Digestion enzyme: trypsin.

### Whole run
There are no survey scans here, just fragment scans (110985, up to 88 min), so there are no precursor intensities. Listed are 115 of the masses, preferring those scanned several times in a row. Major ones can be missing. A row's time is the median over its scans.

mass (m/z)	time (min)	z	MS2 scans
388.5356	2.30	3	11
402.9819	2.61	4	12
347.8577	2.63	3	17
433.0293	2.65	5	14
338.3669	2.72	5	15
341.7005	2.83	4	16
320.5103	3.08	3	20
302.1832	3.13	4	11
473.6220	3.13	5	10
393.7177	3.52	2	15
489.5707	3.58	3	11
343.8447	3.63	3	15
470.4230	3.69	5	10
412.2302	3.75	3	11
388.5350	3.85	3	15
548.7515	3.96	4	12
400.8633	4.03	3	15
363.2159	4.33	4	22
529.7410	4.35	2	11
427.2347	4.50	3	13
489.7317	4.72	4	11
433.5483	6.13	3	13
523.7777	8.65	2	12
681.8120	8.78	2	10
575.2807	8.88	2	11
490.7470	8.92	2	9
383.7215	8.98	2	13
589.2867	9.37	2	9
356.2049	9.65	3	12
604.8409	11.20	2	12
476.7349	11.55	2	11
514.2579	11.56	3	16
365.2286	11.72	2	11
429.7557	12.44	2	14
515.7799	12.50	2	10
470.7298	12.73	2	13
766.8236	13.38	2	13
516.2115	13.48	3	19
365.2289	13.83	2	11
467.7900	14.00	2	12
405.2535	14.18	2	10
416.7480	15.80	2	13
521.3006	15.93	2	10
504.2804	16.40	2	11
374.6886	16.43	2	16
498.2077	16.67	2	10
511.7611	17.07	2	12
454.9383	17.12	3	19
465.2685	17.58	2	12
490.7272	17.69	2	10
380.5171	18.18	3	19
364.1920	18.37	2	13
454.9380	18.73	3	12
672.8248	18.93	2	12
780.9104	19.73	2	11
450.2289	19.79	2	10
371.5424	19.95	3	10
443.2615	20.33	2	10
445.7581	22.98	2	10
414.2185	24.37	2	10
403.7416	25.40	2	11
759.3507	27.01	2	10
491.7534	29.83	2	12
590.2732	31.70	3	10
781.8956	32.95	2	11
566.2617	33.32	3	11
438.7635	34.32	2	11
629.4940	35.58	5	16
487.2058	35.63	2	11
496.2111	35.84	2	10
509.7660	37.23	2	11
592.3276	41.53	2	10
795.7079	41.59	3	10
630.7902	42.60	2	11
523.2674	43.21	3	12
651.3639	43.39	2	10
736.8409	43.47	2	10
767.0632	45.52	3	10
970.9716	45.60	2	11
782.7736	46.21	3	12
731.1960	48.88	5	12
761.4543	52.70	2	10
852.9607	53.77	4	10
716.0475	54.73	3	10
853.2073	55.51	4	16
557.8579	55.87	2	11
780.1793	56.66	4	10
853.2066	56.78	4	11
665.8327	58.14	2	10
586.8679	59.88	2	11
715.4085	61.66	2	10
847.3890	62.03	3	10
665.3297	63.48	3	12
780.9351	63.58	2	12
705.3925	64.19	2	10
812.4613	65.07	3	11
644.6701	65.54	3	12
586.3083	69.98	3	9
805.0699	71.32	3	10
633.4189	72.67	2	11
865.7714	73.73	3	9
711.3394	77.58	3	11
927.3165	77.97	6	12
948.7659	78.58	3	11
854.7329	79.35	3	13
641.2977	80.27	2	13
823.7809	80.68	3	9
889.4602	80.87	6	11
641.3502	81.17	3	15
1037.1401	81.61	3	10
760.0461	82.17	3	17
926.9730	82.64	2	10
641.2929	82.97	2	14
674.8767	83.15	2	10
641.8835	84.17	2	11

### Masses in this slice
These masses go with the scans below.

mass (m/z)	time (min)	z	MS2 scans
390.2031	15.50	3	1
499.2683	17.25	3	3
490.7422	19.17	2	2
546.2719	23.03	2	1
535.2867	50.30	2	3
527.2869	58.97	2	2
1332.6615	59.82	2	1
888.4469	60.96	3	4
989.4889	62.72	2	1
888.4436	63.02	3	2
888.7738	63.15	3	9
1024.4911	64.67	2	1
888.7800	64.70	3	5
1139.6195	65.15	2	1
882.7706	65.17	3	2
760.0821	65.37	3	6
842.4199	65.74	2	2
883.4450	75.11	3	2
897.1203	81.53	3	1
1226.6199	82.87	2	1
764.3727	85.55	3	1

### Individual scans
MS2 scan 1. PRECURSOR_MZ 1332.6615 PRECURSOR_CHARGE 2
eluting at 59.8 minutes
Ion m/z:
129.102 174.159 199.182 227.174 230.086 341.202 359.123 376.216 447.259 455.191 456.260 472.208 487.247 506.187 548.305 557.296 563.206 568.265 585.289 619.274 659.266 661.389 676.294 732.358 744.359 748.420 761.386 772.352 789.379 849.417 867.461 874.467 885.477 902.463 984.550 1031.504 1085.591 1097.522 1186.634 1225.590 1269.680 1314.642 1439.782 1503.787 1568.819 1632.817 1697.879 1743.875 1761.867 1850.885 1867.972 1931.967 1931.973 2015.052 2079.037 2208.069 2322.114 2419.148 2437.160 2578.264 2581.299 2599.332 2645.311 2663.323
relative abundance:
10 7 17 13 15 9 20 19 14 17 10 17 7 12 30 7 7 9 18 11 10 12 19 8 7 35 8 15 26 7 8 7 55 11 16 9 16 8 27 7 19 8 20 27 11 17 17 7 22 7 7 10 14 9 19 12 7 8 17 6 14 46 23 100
What each peak is: 376.22 -> y3, 447.26 -> y4, 548.31 -> y5, 661.39 -> y6, 748.42 -> y7, 885.48 -> y8, 984.55 -> y9, 1085.59 -> y10, 1186.63 -> y11, 1503.79 -> y14, 1632.82 -> y15, 1761.87 -> y16, 1931.97 -> y18, 2079.04 -> y19, 2208.07 -> y20, 2437.16 -> y22, 227.17 -> b2, 585.29 -> b5, 732.36 -> b6, 789.38 -> b7, 902.46 -> b8, 1031.50 -> b9, 129.10 -> y1-H2O, 867.46 -> y8-H2O, 1269.68 -> y12-CH4SO, 1439.78 -> y14-CH4SO, 1568.82 -> y15-CH4SO, 1697.88 -> y16-CH4SO, 1743.88 -> y16-H2O, 1867.97 -> y18-CH4SO, 2015.05 -> y19-CH4SO, 2419.15 -> y22-H2O, 568.27 -> b5-NH3, 772.35 -> b7-NH3, 199.18 -> a2, 557.30 -> a5, 761.39 -> a7, 874.47 -> a8, 2663.32 -> p, 359.12 -> int. NDE, 506.19 -> int. NDEF
Best match: IINDEFGIEEGLM[Oxidation]TTVHSITATQK as its M+1 isotope, secure, 99%

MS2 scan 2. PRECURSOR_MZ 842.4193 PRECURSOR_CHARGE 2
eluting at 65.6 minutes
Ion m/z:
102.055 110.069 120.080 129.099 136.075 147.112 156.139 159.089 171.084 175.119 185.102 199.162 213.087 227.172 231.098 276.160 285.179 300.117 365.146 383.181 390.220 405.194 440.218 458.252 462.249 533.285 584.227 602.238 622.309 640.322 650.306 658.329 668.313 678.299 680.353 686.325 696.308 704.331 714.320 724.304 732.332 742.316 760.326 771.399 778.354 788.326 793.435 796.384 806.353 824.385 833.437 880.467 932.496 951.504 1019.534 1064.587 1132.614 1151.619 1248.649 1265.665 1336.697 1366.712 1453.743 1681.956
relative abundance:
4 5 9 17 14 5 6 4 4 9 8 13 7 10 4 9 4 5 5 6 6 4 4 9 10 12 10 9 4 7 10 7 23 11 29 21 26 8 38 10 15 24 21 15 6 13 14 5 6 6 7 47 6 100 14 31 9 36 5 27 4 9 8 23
What each peak is: 175.12 -> y1, 462.25 -> y3, 533.29 -> y4, 680.35 -> y5, 793.44 -> y6, 880.47 -> y7, 951.50 -> y8, 1064.59 -> y9, 1151.62 -> y10, 1265.67 -> y11, 1366.71 -> y12, 1453.74 -> y13, 231.10 -> b2, 213.09 -> b2-H2O, 300.12 -> b3-H2O, 602.24 -> b6-H2O, 102.06 -> a1, 405.19 -> int. FAW, 120.08 -> immonium F
Best match: ETSTNSIASIFAWTR, secure, 99%

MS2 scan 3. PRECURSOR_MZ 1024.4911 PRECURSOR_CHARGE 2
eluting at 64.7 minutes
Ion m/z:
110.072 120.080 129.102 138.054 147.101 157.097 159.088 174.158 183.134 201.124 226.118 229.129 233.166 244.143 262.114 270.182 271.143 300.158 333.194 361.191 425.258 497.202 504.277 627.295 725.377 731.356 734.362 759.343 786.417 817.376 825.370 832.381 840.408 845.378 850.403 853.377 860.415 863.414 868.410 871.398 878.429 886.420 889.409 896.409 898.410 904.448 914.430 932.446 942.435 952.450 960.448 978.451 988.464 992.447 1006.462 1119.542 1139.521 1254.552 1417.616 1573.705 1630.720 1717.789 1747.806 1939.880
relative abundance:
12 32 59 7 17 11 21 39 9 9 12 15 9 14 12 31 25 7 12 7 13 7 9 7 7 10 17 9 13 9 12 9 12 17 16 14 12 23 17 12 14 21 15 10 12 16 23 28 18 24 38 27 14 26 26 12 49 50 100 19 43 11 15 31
What each peak is: 504.28 -> y4, 734.36 -> y6, 863.41 -> y7, 992.45 -> y8, 1139.52 -> y9, 1254.55 -> y10, 1417.62 -> y11, 1573.71 -> y13, 1630.72 -> y14, 889.41 -> y15²⁺, 157.10 -> b2, 270.18 -> b3, 129.10 -> a2, 120.08 -> immonium F
Best match: GVLFGGVYDFEETEESLR as its M+1 isotope, secure, 99%

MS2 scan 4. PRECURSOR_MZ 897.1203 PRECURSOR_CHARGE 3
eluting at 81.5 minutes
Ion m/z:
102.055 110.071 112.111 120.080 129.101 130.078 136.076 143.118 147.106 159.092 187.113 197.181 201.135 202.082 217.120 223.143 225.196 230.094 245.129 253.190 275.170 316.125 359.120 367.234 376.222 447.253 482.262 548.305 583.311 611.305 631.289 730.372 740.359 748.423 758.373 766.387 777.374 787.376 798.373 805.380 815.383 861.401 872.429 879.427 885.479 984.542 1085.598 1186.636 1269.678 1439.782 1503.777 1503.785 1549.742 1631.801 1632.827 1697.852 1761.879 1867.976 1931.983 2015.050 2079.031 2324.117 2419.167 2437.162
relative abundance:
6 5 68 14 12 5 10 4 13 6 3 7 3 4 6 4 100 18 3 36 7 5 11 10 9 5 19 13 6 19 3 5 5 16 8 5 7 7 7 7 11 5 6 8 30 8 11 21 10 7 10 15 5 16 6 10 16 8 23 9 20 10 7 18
What each peak is: 275.17 -> y2, 376.22 -> y3, 447.25 -> y4, 548.31 -> y5, 748.42 -> y7, 885.48 -> y8, 984.54 -> y9, 1085.60 -> y10, 1186.64 -> y11, 1503.79 -> y14, 1632.83 -> y15, 1761.88 -> y16, 1931.98 -> y18, 2079.03 -> y19, 2437.16 -> y22, 253.19 -> b2, 367.23 -> b3, 482.26 -> b4, 611.31 -> b5, 758.37 -> b6, 815.38 -> b7, 129.10 -> y1-H2O, 1269.68 -> y12-CH4SO, 1439.78 -> y14-CH4SO, 872.43 -> y16-H2O²⁺, 1867.98 -> y18-CH4SO, 2015.05 -> y19-CH4SO, 2419.17 -> y22-H2O, 740.36 -> b6-H2O, 798.37 -> b7-NH3, 112.11 -> a1, 225.20 -> a2, 583.31 -> a5, 359.12 -> int. NDE, 102.06 -> immonium E, 110.07 -> immonium H, 120.08 -> immonium F
Best match: [Delta:H(2)C(2)]-IINDEFGIEEGLM[Oxidation]TTVHSITATQK, probable, 85%

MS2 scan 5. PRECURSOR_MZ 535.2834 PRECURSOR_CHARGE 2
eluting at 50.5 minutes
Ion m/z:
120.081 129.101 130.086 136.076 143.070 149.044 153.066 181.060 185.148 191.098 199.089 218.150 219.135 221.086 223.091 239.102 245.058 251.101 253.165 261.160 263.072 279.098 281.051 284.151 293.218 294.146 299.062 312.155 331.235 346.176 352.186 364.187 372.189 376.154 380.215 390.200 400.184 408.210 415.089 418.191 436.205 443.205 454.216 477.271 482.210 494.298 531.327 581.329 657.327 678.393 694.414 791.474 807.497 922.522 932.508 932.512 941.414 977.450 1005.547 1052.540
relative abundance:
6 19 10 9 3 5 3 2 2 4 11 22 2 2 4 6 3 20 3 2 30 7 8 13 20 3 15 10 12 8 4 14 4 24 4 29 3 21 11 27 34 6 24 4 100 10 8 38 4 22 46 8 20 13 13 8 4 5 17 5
What each peak is: 218.15 -> y2, 331.24 -> y3, 494.30 -> y4, 581.33 -> y5, 694.41 -> y6, 807.50 -> y7, 922.52 -> y8, 263.07 -> b2, 376.15 -> b3, 129.10 -> y1-H2O, 130.09 -> y1-NH3, 477.27 -> y4-NH3, 245.06 -> b2-H2O, 312.16 -> b3-CH4SO, 346.18 -> int. LSY-H2O, 364.19 -> int. LSY, 136.08 -> immonium Y
Best match: M[Oxidation]DLLSYLAK, secure, 99%

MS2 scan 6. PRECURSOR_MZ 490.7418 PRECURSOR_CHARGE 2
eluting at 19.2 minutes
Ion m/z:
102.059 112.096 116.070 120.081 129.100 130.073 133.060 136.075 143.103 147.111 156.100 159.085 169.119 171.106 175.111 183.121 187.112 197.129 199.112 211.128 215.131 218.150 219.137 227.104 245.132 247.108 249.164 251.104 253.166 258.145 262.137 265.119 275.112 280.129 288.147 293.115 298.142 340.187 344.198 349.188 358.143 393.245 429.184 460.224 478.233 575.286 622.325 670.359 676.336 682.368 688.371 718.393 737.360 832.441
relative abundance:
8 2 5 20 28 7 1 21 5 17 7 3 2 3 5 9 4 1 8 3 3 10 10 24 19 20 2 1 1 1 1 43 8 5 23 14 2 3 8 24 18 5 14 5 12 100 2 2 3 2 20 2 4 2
What each peak is: 147.11 -> y1, 218.15 -> y2, 349.19 -> y3, 478.23 -> y4, 575.29 -> y5, 288.15 -> y5²⁺, 688.37 -> y6, 293.12 -> b2, 460.22 -> y4-H2O, 670.36 -> y6-H2O, 265.12 -> a2, 227.10 -> int. PE, 340.19 -> int. LPE, 358.14 -> int. PEM, 136.08 -> immonium Y
Best match: EYLPEMAK, secure, 99%

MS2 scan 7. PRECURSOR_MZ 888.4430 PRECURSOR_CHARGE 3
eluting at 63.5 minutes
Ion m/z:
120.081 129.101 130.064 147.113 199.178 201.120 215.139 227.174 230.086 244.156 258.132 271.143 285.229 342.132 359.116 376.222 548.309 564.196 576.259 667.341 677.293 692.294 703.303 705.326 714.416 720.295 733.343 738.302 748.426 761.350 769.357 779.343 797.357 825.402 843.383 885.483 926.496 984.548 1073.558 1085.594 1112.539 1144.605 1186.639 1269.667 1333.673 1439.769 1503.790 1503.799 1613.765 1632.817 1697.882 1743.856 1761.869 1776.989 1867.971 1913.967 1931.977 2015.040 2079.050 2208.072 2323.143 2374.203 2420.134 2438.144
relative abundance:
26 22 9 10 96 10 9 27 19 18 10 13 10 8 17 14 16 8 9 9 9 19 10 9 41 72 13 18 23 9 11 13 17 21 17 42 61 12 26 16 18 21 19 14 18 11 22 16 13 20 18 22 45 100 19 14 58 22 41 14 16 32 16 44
What each peak is: none
Best match: unassigned

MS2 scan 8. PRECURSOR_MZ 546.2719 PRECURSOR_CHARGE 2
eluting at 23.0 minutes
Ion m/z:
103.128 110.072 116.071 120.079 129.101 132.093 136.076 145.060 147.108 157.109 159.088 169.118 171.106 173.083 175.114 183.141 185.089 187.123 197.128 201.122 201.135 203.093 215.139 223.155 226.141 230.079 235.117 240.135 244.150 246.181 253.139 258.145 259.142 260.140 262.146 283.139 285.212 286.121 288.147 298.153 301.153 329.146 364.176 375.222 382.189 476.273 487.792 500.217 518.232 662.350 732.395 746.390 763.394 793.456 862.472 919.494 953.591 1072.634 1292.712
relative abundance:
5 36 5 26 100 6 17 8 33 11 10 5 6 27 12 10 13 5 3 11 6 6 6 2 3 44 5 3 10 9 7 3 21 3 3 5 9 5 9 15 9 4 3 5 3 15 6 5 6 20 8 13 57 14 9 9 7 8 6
What each peak is: 246.18 -> y2, 375.22 -> y3, 476.27 -> y4, 662.35 -> y5, 763.39 -> y6, 862.47 -> y7, 919.49 -> y8, 230.08 -> b3, 329.15 -> b4, 145.06 -> a2, 301.15 -> a4, 240.14 -> int. GVT-H2O, 258.15 -> int. GVT
Best match: DGGVTWTEVK, secure, 99%

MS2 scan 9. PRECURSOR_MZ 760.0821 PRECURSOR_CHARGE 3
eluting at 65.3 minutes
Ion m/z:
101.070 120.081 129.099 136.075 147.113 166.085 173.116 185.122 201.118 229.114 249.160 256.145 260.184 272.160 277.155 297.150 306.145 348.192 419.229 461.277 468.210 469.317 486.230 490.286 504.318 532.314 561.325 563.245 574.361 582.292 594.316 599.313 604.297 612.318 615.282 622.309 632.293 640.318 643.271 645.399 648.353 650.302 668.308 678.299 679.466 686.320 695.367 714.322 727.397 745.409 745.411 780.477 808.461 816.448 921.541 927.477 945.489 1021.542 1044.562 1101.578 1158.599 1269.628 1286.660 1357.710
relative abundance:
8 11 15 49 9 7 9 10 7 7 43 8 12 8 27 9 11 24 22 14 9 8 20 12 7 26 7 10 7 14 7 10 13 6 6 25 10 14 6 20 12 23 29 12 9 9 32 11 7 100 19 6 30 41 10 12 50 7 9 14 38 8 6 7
What each peak is: 147.11 -> y1, 490.29 -> y4, 561.33 -> y5, 648.35 -> y6, 745.41 -> y7, 816.45 -> y8, 945.49 -> y9, 1044.56 -> y10, 1101.58 -> y11, 1158.60 -> y12, 1286.66 -> y13, 277.16 -> b2, 348.19 -> b3, 419.23 -> b4, 582.29 -> b5, 808.46 -> b7, 921.54 -> b8, 272.16 -> y5-H2O²⁺, 727.40 -> y7-H2O, 927.48 -> y9-H2O, 1269.63 -> y13-NH3, 249.16 -> a2, 306.15 -> int. AAY, 461.28 -> int. AYLL, 101.07 -> immonium Q, 136.08 -> immonium Y
Best match: YLAAYLLIAQGGVEAPSATEIK, secure, 99%

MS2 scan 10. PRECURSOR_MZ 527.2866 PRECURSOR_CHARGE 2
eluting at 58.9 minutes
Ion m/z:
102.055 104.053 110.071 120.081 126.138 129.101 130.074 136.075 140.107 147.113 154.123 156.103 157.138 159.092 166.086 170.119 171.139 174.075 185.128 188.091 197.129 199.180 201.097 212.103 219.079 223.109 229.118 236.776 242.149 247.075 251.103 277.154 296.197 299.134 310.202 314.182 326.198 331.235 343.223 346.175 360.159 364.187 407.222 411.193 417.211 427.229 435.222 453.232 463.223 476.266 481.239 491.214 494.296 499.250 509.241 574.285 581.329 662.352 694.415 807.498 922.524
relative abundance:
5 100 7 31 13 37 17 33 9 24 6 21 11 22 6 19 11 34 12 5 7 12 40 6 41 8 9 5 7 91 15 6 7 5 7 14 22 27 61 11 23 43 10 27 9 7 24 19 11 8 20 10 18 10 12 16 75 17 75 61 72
Compared with scan 5, this peptide measures about 15.99 Da lighter. Recurring here: that scan's y3, y4, y5, y6, y7 and y8. Moved by the same mass: scan 5's b2 to 247.08, b3 to 360.16.
What each peak is: 147.11 -> y1, 331.24 -> y3, 494.30 -> y4, 581.33 -> y5, 694.42 -> y6, 807.50 -> y7, 922.52 -> y8, 247.08 -> b2, 360.16 -> b3, 129.10 -> y1-H2O, 219.08 -> a2, 185.13 -> int. LA, 223.11 -> int. SY-CO, 229.12 -> int. DL, 251.10 -> int. SY, 277.15 -> int. YL, 346.18 -> int. LSY-H2O, 364.19 -> int. LSY, 435.22 -> int. SYLA, 104.05 -> immonium M, 136.08 -> immonium Y
Best match: MDLLSYLAK, secure, 99%

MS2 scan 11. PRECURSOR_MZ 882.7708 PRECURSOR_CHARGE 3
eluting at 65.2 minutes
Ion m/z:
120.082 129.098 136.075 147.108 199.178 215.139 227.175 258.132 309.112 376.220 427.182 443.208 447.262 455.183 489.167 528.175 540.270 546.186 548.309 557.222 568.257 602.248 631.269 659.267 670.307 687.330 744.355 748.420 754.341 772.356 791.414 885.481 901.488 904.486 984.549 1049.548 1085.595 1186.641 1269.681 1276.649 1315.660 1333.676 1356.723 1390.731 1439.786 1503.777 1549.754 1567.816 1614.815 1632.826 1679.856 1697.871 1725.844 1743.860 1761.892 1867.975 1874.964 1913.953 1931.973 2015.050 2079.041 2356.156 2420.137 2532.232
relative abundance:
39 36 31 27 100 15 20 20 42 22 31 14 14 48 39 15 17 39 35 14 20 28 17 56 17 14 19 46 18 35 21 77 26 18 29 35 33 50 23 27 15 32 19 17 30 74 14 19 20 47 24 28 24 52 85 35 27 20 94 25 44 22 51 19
Compared with scan 4, the neutral mass is about 43.05 Da lighter. Shared peaks include scan 4's y8, y9, y10, y11, y14, y15, y18 and y19. Moved by the same mass: that scan's b5 to 568.26.
What each peak is: 376.22 -> y3, 447.26 -> y4, 548.31 -> y5, 748.42 -> y7, 885.48 -> y8, 984.55 -> y9, 1085.60 -> y10, 1186.64 -> y11, 1333.68 -> y12, 1503.78 -> y14, 1632.83 -> y15, 1874.96 -> y17, 1931.97 -> y18, 2079.04 -> y19, 2420.14 -> y22, 227.18 -> b2, 568.26 -> b5, 772.36 -> b7, 1269.68 -> y12-CH4SO, 1315.66 -> y12-H2O, 1439.79 -> y14-CH4SO, 1614.82 -> y15-H2O, 1697.87 -> y16-CH4SO, 1743.86 -> y16-H2O, 1867.98 -> y18-CH4SO, 1913.95 -> y18-H2O, 2015.05 -> y19-CH4SO, 754.34 -> b7-H2O, 199.18 -> a2, 540.27 -> a5, 744.36 -> a7, 215.14 -> int. IT, 120.08 -> immonium F
Best match: IIN[Ammonia-loss]DEFGIEEGLM[Oxidation]TTVHSITATQK, favoured, 70%

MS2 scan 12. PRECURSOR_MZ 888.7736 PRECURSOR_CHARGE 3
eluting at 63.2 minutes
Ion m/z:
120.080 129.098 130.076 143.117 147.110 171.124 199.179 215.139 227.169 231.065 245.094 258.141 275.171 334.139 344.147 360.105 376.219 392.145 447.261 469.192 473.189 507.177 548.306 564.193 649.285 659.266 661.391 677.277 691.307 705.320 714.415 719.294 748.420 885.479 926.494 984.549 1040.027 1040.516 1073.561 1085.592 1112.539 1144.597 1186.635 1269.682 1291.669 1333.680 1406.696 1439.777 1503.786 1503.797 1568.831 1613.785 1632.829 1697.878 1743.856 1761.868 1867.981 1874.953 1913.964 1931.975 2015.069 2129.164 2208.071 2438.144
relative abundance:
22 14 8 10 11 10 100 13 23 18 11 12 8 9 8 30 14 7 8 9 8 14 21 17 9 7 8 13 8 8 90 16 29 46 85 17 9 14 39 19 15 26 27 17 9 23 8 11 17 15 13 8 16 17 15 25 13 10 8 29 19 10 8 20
Relative to scan 4, this peptide measures about 25.04 Da lighter. Shared peaks include scan 4's y8, y9, y10, y11, y14, y15, y16 and y18.
What each peak is: 275.17 -> y2, 376.22 -> y3, 447.26 -> y4, 548.31 -> y5, 661.39 -> y6, 748.42 -> y7, 885.48 -> y8, 984.55 -> y9, 1085.59 -> y10, 1186.64 -> y11, 1333.68 -> y12, 1503.79 -> y14, 1632.83 -> y15, 1761.87 -> y16, 1874.95 -> y17, 1931.98 -> y18, 1040.03 -> y19²⁺, 2208.07 -> y20, 2438.14 -> y22, 1269.68 -> y12-CH4SO, 1439.78 -> y14-CH4SO, 1568.83 -> y15-CH4SO, 1697.88 -> y16-CH4SO, 1743.86 -> y16-H2O, 1867.98 -> y18-CH4SO, 1913.96 -> y18-H2O, 199.18 -> a2, 215.14 -> int. IT, 334.14 -> int. EFG, 344.15 -> int. IN[Deamidated]D, 360.11 -> int. N[Deamidated]DE, 392.15 -> int. DEF, 473.19 -> int. IN[Deamidated]DE, 120.08 -> immonium F
Best match: IIN[Deamidated]DEFGIEEGLM[Oxidation]TTVHSITATQK, probable, 85%

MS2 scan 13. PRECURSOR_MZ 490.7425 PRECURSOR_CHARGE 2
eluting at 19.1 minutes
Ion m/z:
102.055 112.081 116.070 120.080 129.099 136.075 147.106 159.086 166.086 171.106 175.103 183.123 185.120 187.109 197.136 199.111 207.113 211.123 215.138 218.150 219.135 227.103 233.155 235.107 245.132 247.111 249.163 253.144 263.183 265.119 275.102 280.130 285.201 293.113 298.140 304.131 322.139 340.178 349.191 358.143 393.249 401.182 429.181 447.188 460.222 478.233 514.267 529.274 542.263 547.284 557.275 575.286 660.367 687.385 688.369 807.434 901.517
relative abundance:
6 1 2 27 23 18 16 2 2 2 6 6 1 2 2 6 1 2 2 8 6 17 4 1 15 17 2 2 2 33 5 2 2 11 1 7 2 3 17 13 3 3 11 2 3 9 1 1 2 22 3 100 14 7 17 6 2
The same precursor as scan 6 and at about the same time. The peaks in common include scan 6's b2, y2, y3, y4, y5 and y6.
What each peak is: 218.15 -> y2, 349.19 -> y3, 478.23 -> y4, 575.29 -> y5, 688.37 -> y6, 293.11 -> b2, 460.22 -> y4-H2O, 557.28 -> y5-H2O, 275.10 -> b2-H2O, 102.06 -> a1, 265.12 -> a2, 227.10 -> int. PE, 358.14 -> int. PEM, 429.18 -> int. PEMA, 136.08 -> immonium Y
Best match: EYLPEMAK, secure, 99%

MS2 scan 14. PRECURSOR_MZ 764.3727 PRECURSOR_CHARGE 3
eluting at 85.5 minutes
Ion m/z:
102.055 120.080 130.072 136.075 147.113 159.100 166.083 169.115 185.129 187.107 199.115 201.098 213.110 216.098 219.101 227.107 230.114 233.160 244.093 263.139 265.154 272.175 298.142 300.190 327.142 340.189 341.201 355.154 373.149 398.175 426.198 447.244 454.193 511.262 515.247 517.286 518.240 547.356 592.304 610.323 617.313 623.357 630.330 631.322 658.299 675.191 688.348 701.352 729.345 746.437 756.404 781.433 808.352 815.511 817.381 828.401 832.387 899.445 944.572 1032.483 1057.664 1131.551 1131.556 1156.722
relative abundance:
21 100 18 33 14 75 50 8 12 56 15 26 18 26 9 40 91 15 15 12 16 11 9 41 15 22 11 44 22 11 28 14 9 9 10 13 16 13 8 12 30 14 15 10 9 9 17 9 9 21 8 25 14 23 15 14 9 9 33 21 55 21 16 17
What each peak is: 230.11 -> y2, 518.24 -> b4, 617.31 -> b5, 688.35 -> b6, 1032.48 -> b9, 1131.55 -> b10, 272.18 -> a2, 300.19 -> int. SVL, 102.06 -> immonium E, 120.08 -> immonium F, 136.08 -> immonium Y
Best match: WIM[Oxidation]AVAESQVFSVLFYSSPN, favoured, 80%; else W[Oxidation]IMAVAESQVFSVLFYSSPN, outside chance, 5%

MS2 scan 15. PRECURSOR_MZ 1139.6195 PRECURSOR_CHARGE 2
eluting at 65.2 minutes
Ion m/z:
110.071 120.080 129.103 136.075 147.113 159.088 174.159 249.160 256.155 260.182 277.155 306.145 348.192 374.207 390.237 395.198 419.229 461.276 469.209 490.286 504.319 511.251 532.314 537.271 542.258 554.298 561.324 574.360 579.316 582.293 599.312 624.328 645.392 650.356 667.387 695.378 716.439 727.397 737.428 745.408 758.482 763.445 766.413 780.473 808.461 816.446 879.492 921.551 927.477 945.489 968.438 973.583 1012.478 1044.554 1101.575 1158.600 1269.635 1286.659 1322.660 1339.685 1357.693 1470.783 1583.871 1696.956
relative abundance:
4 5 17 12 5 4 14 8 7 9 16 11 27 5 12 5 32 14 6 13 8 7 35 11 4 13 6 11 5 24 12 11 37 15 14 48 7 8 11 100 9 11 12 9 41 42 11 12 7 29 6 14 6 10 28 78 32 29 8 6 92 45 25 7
The same neutral mass as scan 9, in a different charge state and at about the same time. Shared peaks include scan 9's y5, y7, y8, y9, y10, y11, y12 and y13.
What each peak is: 147.11 -> y1, 490.29 -> y4, 561.32 -> y5, 745.41 -> y7, 816.45 -> y8, 945.49 -> y9, 1044.55 -> y10, 1101.58 -> y11, 1158.60 -> y12, 1286.66 -> y13, 1357.69 -> y14, 1470.78 -> y15, 1583.87 -> y16, 1696.96 -> y17, 277.16 -> b2, 348.19 -> b3, 419.23 -> b4, 582.29 -> b5, 695.38 -> b6, 808.46 -> b7, 921.55 -> b8, 129.10 -> y1-H2O, 727.40 -> y7-H2O, 927.48 -> y9-H2O, 1269.64 -> y13-NH3, 1339.69 -> y14-H2O, 249.16 -> a2, 554.30 -> a5, 306.15 -> int. AAY, 390.24 -> int. YLL, 461.28 -> int. AYLL, 136.08 -> immonium Y
Best match: YLAAYLLIAQGGVEAPSATEIK, secure, 99%

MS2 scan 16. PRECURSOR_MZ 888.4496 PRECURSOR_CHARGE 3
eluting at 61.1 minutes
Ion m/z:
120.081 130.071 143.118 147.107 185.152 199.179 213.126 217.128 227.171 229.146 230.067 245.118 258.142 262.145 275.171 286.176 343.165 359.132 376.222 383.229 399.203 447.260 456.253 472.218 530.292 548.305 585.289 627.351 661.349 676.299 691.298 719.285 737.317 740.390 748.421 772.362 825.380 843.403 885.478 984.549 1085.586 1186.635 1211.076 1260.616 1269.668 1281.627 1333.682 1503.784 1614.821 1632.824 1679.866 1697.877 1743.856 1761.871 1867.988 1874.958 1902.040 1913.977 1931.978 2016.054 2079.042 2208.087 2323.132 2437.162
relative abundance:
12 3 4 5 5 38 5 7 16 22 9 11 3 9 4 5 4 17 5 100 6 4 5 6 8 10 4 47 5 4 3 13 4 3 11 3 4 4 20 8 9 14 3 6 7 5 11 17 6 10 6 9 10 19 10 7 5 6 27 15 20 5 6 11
What each peak is: none
Best match: no reliable match

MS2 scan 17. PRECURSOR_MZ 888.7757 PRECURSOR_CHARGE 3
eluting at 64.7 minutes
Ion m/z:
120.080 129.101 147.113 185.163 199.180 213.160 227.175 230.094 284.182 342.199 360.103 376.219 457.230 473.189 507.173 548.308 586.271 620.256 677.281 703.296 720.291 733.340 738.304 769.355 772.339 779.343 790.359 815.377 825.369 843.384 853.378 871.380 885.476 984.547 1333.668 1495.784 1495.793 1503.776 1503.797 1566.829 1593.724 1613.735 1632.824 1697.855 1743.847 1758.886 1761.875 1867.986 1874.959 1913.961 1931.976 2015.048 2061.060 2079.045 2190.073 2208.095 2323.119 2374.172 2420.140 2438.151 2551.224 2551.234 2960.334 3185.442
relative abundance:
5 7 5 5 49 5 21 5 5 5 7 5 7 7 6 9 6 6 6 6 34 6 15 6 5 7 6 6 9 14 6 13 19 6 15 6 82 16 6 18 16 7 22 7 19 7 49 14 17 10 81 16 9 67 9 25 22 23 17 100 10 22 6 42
The same precursor as scan 12. Recurring here: scan 12's y12, y14, y15, y16, y17, y18, y20 and y22.
What each peak is: 147.11 -> y1, 376.22 -> y3, 548.31 -> y5, 885.48 -> y8, 984.55 -> y9, 1333.67 -> y12, 1503.78 -> y14, 1632.82 -> y15, 1761.88 -> y16, 1874.96 -> y17, 1931.98 -> y18, 2079.05 -> y19, 2208.10 -> y20, 2323.12 -> y21, 2438.15 -> y22, 2551.22 -> y23, 227.18 -> b2, 342.20 -> b3, 457.23 -> b4, 586.27 -> b5, 733.34 -> b6, 790.36 -> b7, 129.10 -> y1-H2O, 1743.85 -> y16-H2O, 1867.99 -> y18-CH4SO, 1913.96 -> y18-H2O, 2015.05 -> y19-CH4SO, 2061.06 -> y19-H2O, 2190.07 -> y20-H2O, 2420.14 -> y22-H2O, 772.34 -> b7-H2O, 199.18 -> a2, 360.10 -> int. N[Deamidated]DE, 473.19 -> int. IN[Deamidated]DE, 507.17 -> int. N[Deamidated]DEF, 120.08 -> immonium F
Best match: IIN[Deamidated]DEFGIEEGLM[Oxidation]TTVHSITATQK, secure, 99%

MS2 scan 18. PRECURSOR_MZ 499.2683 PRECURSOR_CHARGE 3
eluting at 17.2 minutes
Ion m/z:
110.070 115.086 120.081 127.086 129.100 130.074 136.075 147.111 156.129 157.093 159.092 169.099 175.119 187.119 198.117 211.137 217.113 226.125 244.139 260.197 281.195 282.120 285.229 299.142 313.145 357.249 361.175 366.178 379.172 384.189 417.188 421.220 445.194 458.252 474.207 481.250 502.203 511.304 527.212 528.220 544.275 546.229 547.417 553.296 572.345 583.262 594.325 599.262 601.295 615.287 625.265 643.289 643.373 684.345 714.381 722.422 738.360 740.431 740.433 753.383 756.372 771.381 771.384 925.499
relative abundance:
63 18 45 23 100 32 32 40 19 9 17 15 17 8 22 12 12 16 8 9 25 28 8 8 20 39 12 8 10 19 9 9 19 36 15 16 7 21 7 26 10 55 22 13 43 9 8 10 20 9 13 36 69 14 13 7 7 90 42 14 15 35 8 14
What each peak is: 147.11 -> y1, 260.20 -> y2, 357.25 -> y3, 572.35 -> y6, 643.37 -> y7, 740.43 -> y8, 282.12 -> b3, 546.23 -> b5, 643.29 -> b6, 756.37 -> b7, 722.42 -> y8-H2O, 528.22 -> b5-H2O, 625.27 -> b6-H2O, 313.15 -> b6-H2O²⁺, 738.36 -> b7-H2O, 615.29 -> a6, 169.10 -> int. PA, 384.19 -> int. PAGAS, 110.07 -> immonium H, 136.08 -> immonium Y
Best match: SGHYTPIPAGASPLK, secure, 99%

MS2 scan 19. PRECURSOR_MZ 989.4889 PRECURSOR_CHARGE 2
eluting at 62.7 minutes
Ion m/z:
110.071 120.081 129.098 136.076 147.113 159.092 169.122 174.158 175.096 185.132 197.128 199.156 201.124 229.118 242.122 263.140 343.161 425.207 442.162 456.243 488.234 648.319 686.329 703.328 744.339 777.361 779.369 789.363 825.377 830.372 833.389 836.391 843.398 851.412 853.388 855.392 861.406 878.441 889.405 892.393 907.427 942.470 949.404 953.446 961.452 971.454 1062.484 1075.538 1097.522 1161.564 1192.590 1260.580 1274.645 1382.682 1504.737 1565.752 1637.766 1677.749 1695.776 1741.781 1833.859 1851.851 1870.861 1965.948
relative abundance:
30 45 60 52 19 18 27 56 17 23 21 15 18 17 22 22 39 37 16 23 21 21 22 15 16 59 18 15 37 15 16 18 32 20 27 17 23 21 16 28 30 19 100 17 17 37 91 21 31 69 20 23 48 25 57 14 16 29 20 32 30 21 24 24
What each peak is: 648.32 -> y4, 777.36 -> y5, 892.39 -> y6, 949.40 -> y7, 1062.48 -> y8, 1161.56 -> y9, 1274.65 -> y10, 1504.74 -> y12, 851.41 -> y14-NH3²⁺, 343.16 -> b4-H2O, 456.24 -> b5-H2O, 686.33 -> b7-H2O, 120.08 -> immonium F, 136.08 -> immonium Y
Best match: TSATITELVIGN[Deamidated]EYYFR, secure, 99%

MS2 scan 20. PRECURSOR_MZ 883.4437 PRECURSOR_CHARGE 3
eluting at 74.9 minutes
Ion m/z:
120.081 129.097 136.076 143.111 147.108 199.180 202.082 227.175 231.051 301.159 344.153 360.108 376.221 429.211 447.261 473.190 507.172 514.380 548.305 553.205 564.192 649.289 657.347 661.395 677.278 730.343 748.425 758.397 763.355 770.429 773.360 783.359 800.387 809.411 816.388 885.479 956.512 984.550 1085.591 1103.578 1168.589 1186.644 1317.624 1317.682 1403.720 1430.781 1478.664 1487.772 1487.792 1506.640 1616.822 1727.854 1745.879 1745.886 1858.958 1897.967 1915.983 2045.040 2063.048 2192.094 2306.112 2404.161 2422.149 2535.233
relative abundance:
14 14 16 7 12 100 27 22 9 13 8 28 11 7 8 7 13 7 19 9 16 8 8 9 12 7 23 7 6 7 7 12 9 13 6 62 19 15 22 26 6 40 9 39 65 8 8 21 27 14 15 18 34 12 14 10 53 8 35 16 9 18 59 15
Relative to scan 12, this peptide measures about 15.99 Da lighter. Recurring here: scan 12's y4, y5, y6, y7, y8, y9, y10 and y11. Moved by the same mass: scan 12's y12 to 1317.68, y14 to 1487.79, y15 to 1616.82, y16 to 1745.88, y17 to 1858.96.
What each peak is: 376.22 -> y3, 447.26 -> y4, 548.31 -> y5, 661.40 -> y6, 748.43 -> y7, 885.48 -> y8, 984.55 -> y9, 1085.59 -> y10, 1186.64 -> y11, 1317.68 -> y12, 1430.78 -> y13, 1487.79 -> y14, 1616.82 -> y15, 1745.88 -> y16, 1858.96 -> y17, 1915.98 -> y18, 2063.05 -> y19, 2192.09 -> y20, 2422.15 -> y22, 2535.23 -> y23, 227.18 -> b2, 1727.85 -> y16-H2O, 1897.97 -> y18-H2O, 2045.04 -> y19-H2O, 2404.16 -> y22-H2O, 199.18 -> a2, 473.19 -> int. IN[Deamidated]DE, 507.17 -> int. N[Deamidated]DEF, 120.08 -> immonium F
Best match: IIN[Deamidated]DEFGIEEGLMTTVHSITATQK, favoured, 80%; else IINDEFGIEEGLMTTVHSITATQK as its M+1 isotope, outside chance, 15%

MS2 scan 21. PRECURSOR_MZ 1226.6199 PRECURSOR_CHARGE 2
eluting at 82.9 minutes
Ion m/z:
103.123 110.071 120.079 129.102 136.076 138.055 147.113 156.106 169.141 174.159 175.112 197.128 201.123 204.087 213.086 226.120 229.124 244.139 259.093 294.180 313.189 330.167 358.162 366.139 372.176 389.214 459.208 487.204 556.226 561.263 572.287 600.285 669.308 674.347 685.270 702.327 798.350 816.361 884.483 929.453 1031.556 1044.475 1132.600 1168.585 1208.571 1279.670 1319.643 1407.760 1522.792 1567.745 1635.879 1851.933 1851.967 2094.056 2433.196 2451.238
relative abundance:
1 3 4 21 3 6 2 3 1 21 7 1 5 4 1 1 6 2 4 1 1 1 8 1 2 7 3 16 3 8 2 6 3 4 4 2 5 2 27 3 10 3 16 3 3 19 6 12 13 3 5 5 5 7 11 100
What each peak is: 389.21 -> y3, 561.26 -> y5, 674.35 -> y6, 884.48 -> y8, 1031.56 -> y9, 1132.60 -> y10, 1279.67 -> y11, 1407.76 -> y12, 1522.79 -> y13, 1635.88 -> y14, 1851.93 -> y16, 2094.06 -> y18, 358.16 -> b3, 487.20 -> b4, 600.29 -> b5, 816.36 -> b7, 929.45 -> b8, 1044.48 -> b9, 1319.64 -> b11, 1567.75 -> b13, 669.31 -> b6-H2O, 798.35 -> b7-H2O, 702.33 -> b12-NH3²⁺, 201.12 -> a2, 330.17 -> a3, 459.21 -> a4, 2451.24 -> p, 259.09 -> int. EE, 372.18 -> int. IEE, 120.08 -> immonium F
Best match: DIEEISELDKFTFPIIGDVDR as its M+1 isotope, secure, 99%

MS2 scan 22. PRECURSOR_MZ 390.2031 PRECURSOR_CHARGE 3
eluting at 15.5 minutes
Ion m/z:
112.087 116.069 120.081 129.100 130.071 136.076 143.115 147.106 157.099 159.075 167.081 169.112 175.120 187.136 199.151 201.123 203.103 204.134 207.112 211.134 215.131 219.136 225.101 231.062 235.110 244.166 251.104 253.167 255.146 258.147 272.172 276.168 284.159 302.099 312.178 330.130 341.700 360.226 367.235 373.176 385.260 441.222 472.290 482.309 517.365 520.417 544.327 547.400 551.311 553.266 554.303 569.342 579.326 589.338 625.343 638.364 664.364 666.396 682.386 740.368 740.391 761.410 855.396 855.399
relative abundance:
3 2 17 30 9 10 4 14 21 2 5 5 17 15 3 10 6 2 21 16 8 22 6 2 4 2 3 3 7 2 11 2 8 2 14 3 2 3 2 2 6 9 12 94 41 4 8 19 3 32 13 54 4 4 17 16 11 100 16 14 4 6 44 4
What each peak is: 175.12 -> y1, 312.18 -> y2, 441.22 -> y3, 554.30 -> y4, 625.34 -> y5, 740.37 -> y6, 855.40 -> y7, 112.09 -> immonium R-NH3
Best match: ITVDDALEHR, secure, 99%

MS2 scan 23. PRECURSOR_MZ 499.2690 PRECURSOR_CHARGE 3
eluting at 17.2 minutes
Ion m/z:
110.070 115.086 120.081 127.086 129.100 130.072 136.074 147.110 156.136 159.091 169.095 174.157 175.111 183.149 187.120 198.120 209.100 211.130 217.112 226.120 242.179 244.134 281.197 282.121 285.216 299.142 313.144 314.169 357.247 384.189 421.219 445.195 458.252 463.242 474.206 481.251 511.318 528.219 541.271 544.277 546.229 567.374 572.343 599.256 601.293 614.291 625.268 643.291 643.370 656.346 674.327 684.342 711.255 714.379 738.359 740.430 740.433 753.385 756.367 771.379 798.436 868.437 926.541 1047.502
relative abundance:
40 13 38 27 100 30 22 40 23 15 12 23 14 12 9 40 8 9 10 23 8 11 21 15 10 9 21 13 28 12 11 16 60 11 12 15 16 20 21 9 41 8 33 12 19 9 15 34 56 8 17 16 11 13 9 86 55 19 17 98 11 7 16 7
The same precursor as scan 18 and at about the same time. Recurring here: that scan's b5, b6, b7, y1, y3, y6, y7 and y8.
What each peak is: 147.11 -> y1, 357.25 -> y3, 572.34 -> y6, 643.37 -> y7, 740.43 -> y8, 282.12 -> b3, 546.23 -> b5, 643.29 -> b6, 756.37 -> b7, 528.22 -> b5-H2O, 625.27 -> b6-H2O, 313.14 -> b6-H2O²⁺, 738.36 -> b7-H2O, 226.12 -> int. PAG, 384.19 -> int. PAGAS, 110.07 -> immonium H, 136.07 -> immonium Y
Best match: SGHYTPIPAGASPLK, secure, 99%

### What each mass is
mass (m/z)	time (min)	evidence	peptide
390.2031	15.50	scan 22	ITVDDALEHR
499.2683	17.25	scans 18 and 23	SGHYTPIPAGASPLK
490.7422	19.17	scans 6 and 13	EYLPEMAK
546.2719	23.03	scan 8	DGGVTWTEVK
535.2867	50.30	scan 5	M[Oxidation]DLLSYLAK
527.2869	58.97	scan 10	MDLLSYLAK
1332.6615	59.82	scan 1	IINDEFGIEEGLM[Oxidation]TTVHSITATQK as its M+1 isotope
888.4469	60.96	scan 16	unlabelled
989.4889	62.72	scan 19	TSATITELVIGN[Deamidated]EYYFR
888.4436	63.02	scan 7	unlabelled
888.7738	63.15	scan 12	IIN[Deamidated]DEFGIEEGLM[Oxidation]TTVHSITATQK
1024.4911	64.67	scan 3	GVLFGGVYDFEETEESLR as its M+1 isotope
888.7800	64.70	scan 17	IIN[Deamidated]DEFGIEEGLM[Oxidation]TTVHSITATQK
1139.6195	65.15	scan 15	YLAAYLLIAQGGVEAPSATEIK
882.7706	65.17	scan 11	IIN[Ammonia-loss]DEFGIEEGLM[Oxidation]TTVHSITATQK (uncertain)
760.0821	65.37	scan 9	YLAAYLLIAQGGVEAPSATEIK
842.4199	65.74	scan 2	ETSTNSIASIFAWTR
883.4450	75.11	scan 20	IIN[Deamidated]DEFGIEEGLMTTVHSITATQK (uncertain)
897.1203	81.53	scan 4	[Delta:H(2)C(2)]-IINDEFGIEEGLM[Oxidation]TTVHSITATQK
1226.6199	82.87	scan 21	DIEEISELDKFTFPIIGDVDR as its M+1 isotope
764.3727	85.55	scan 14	WIM[Oxidation]AVAESQVFSVLFYSSPN (site uncertain)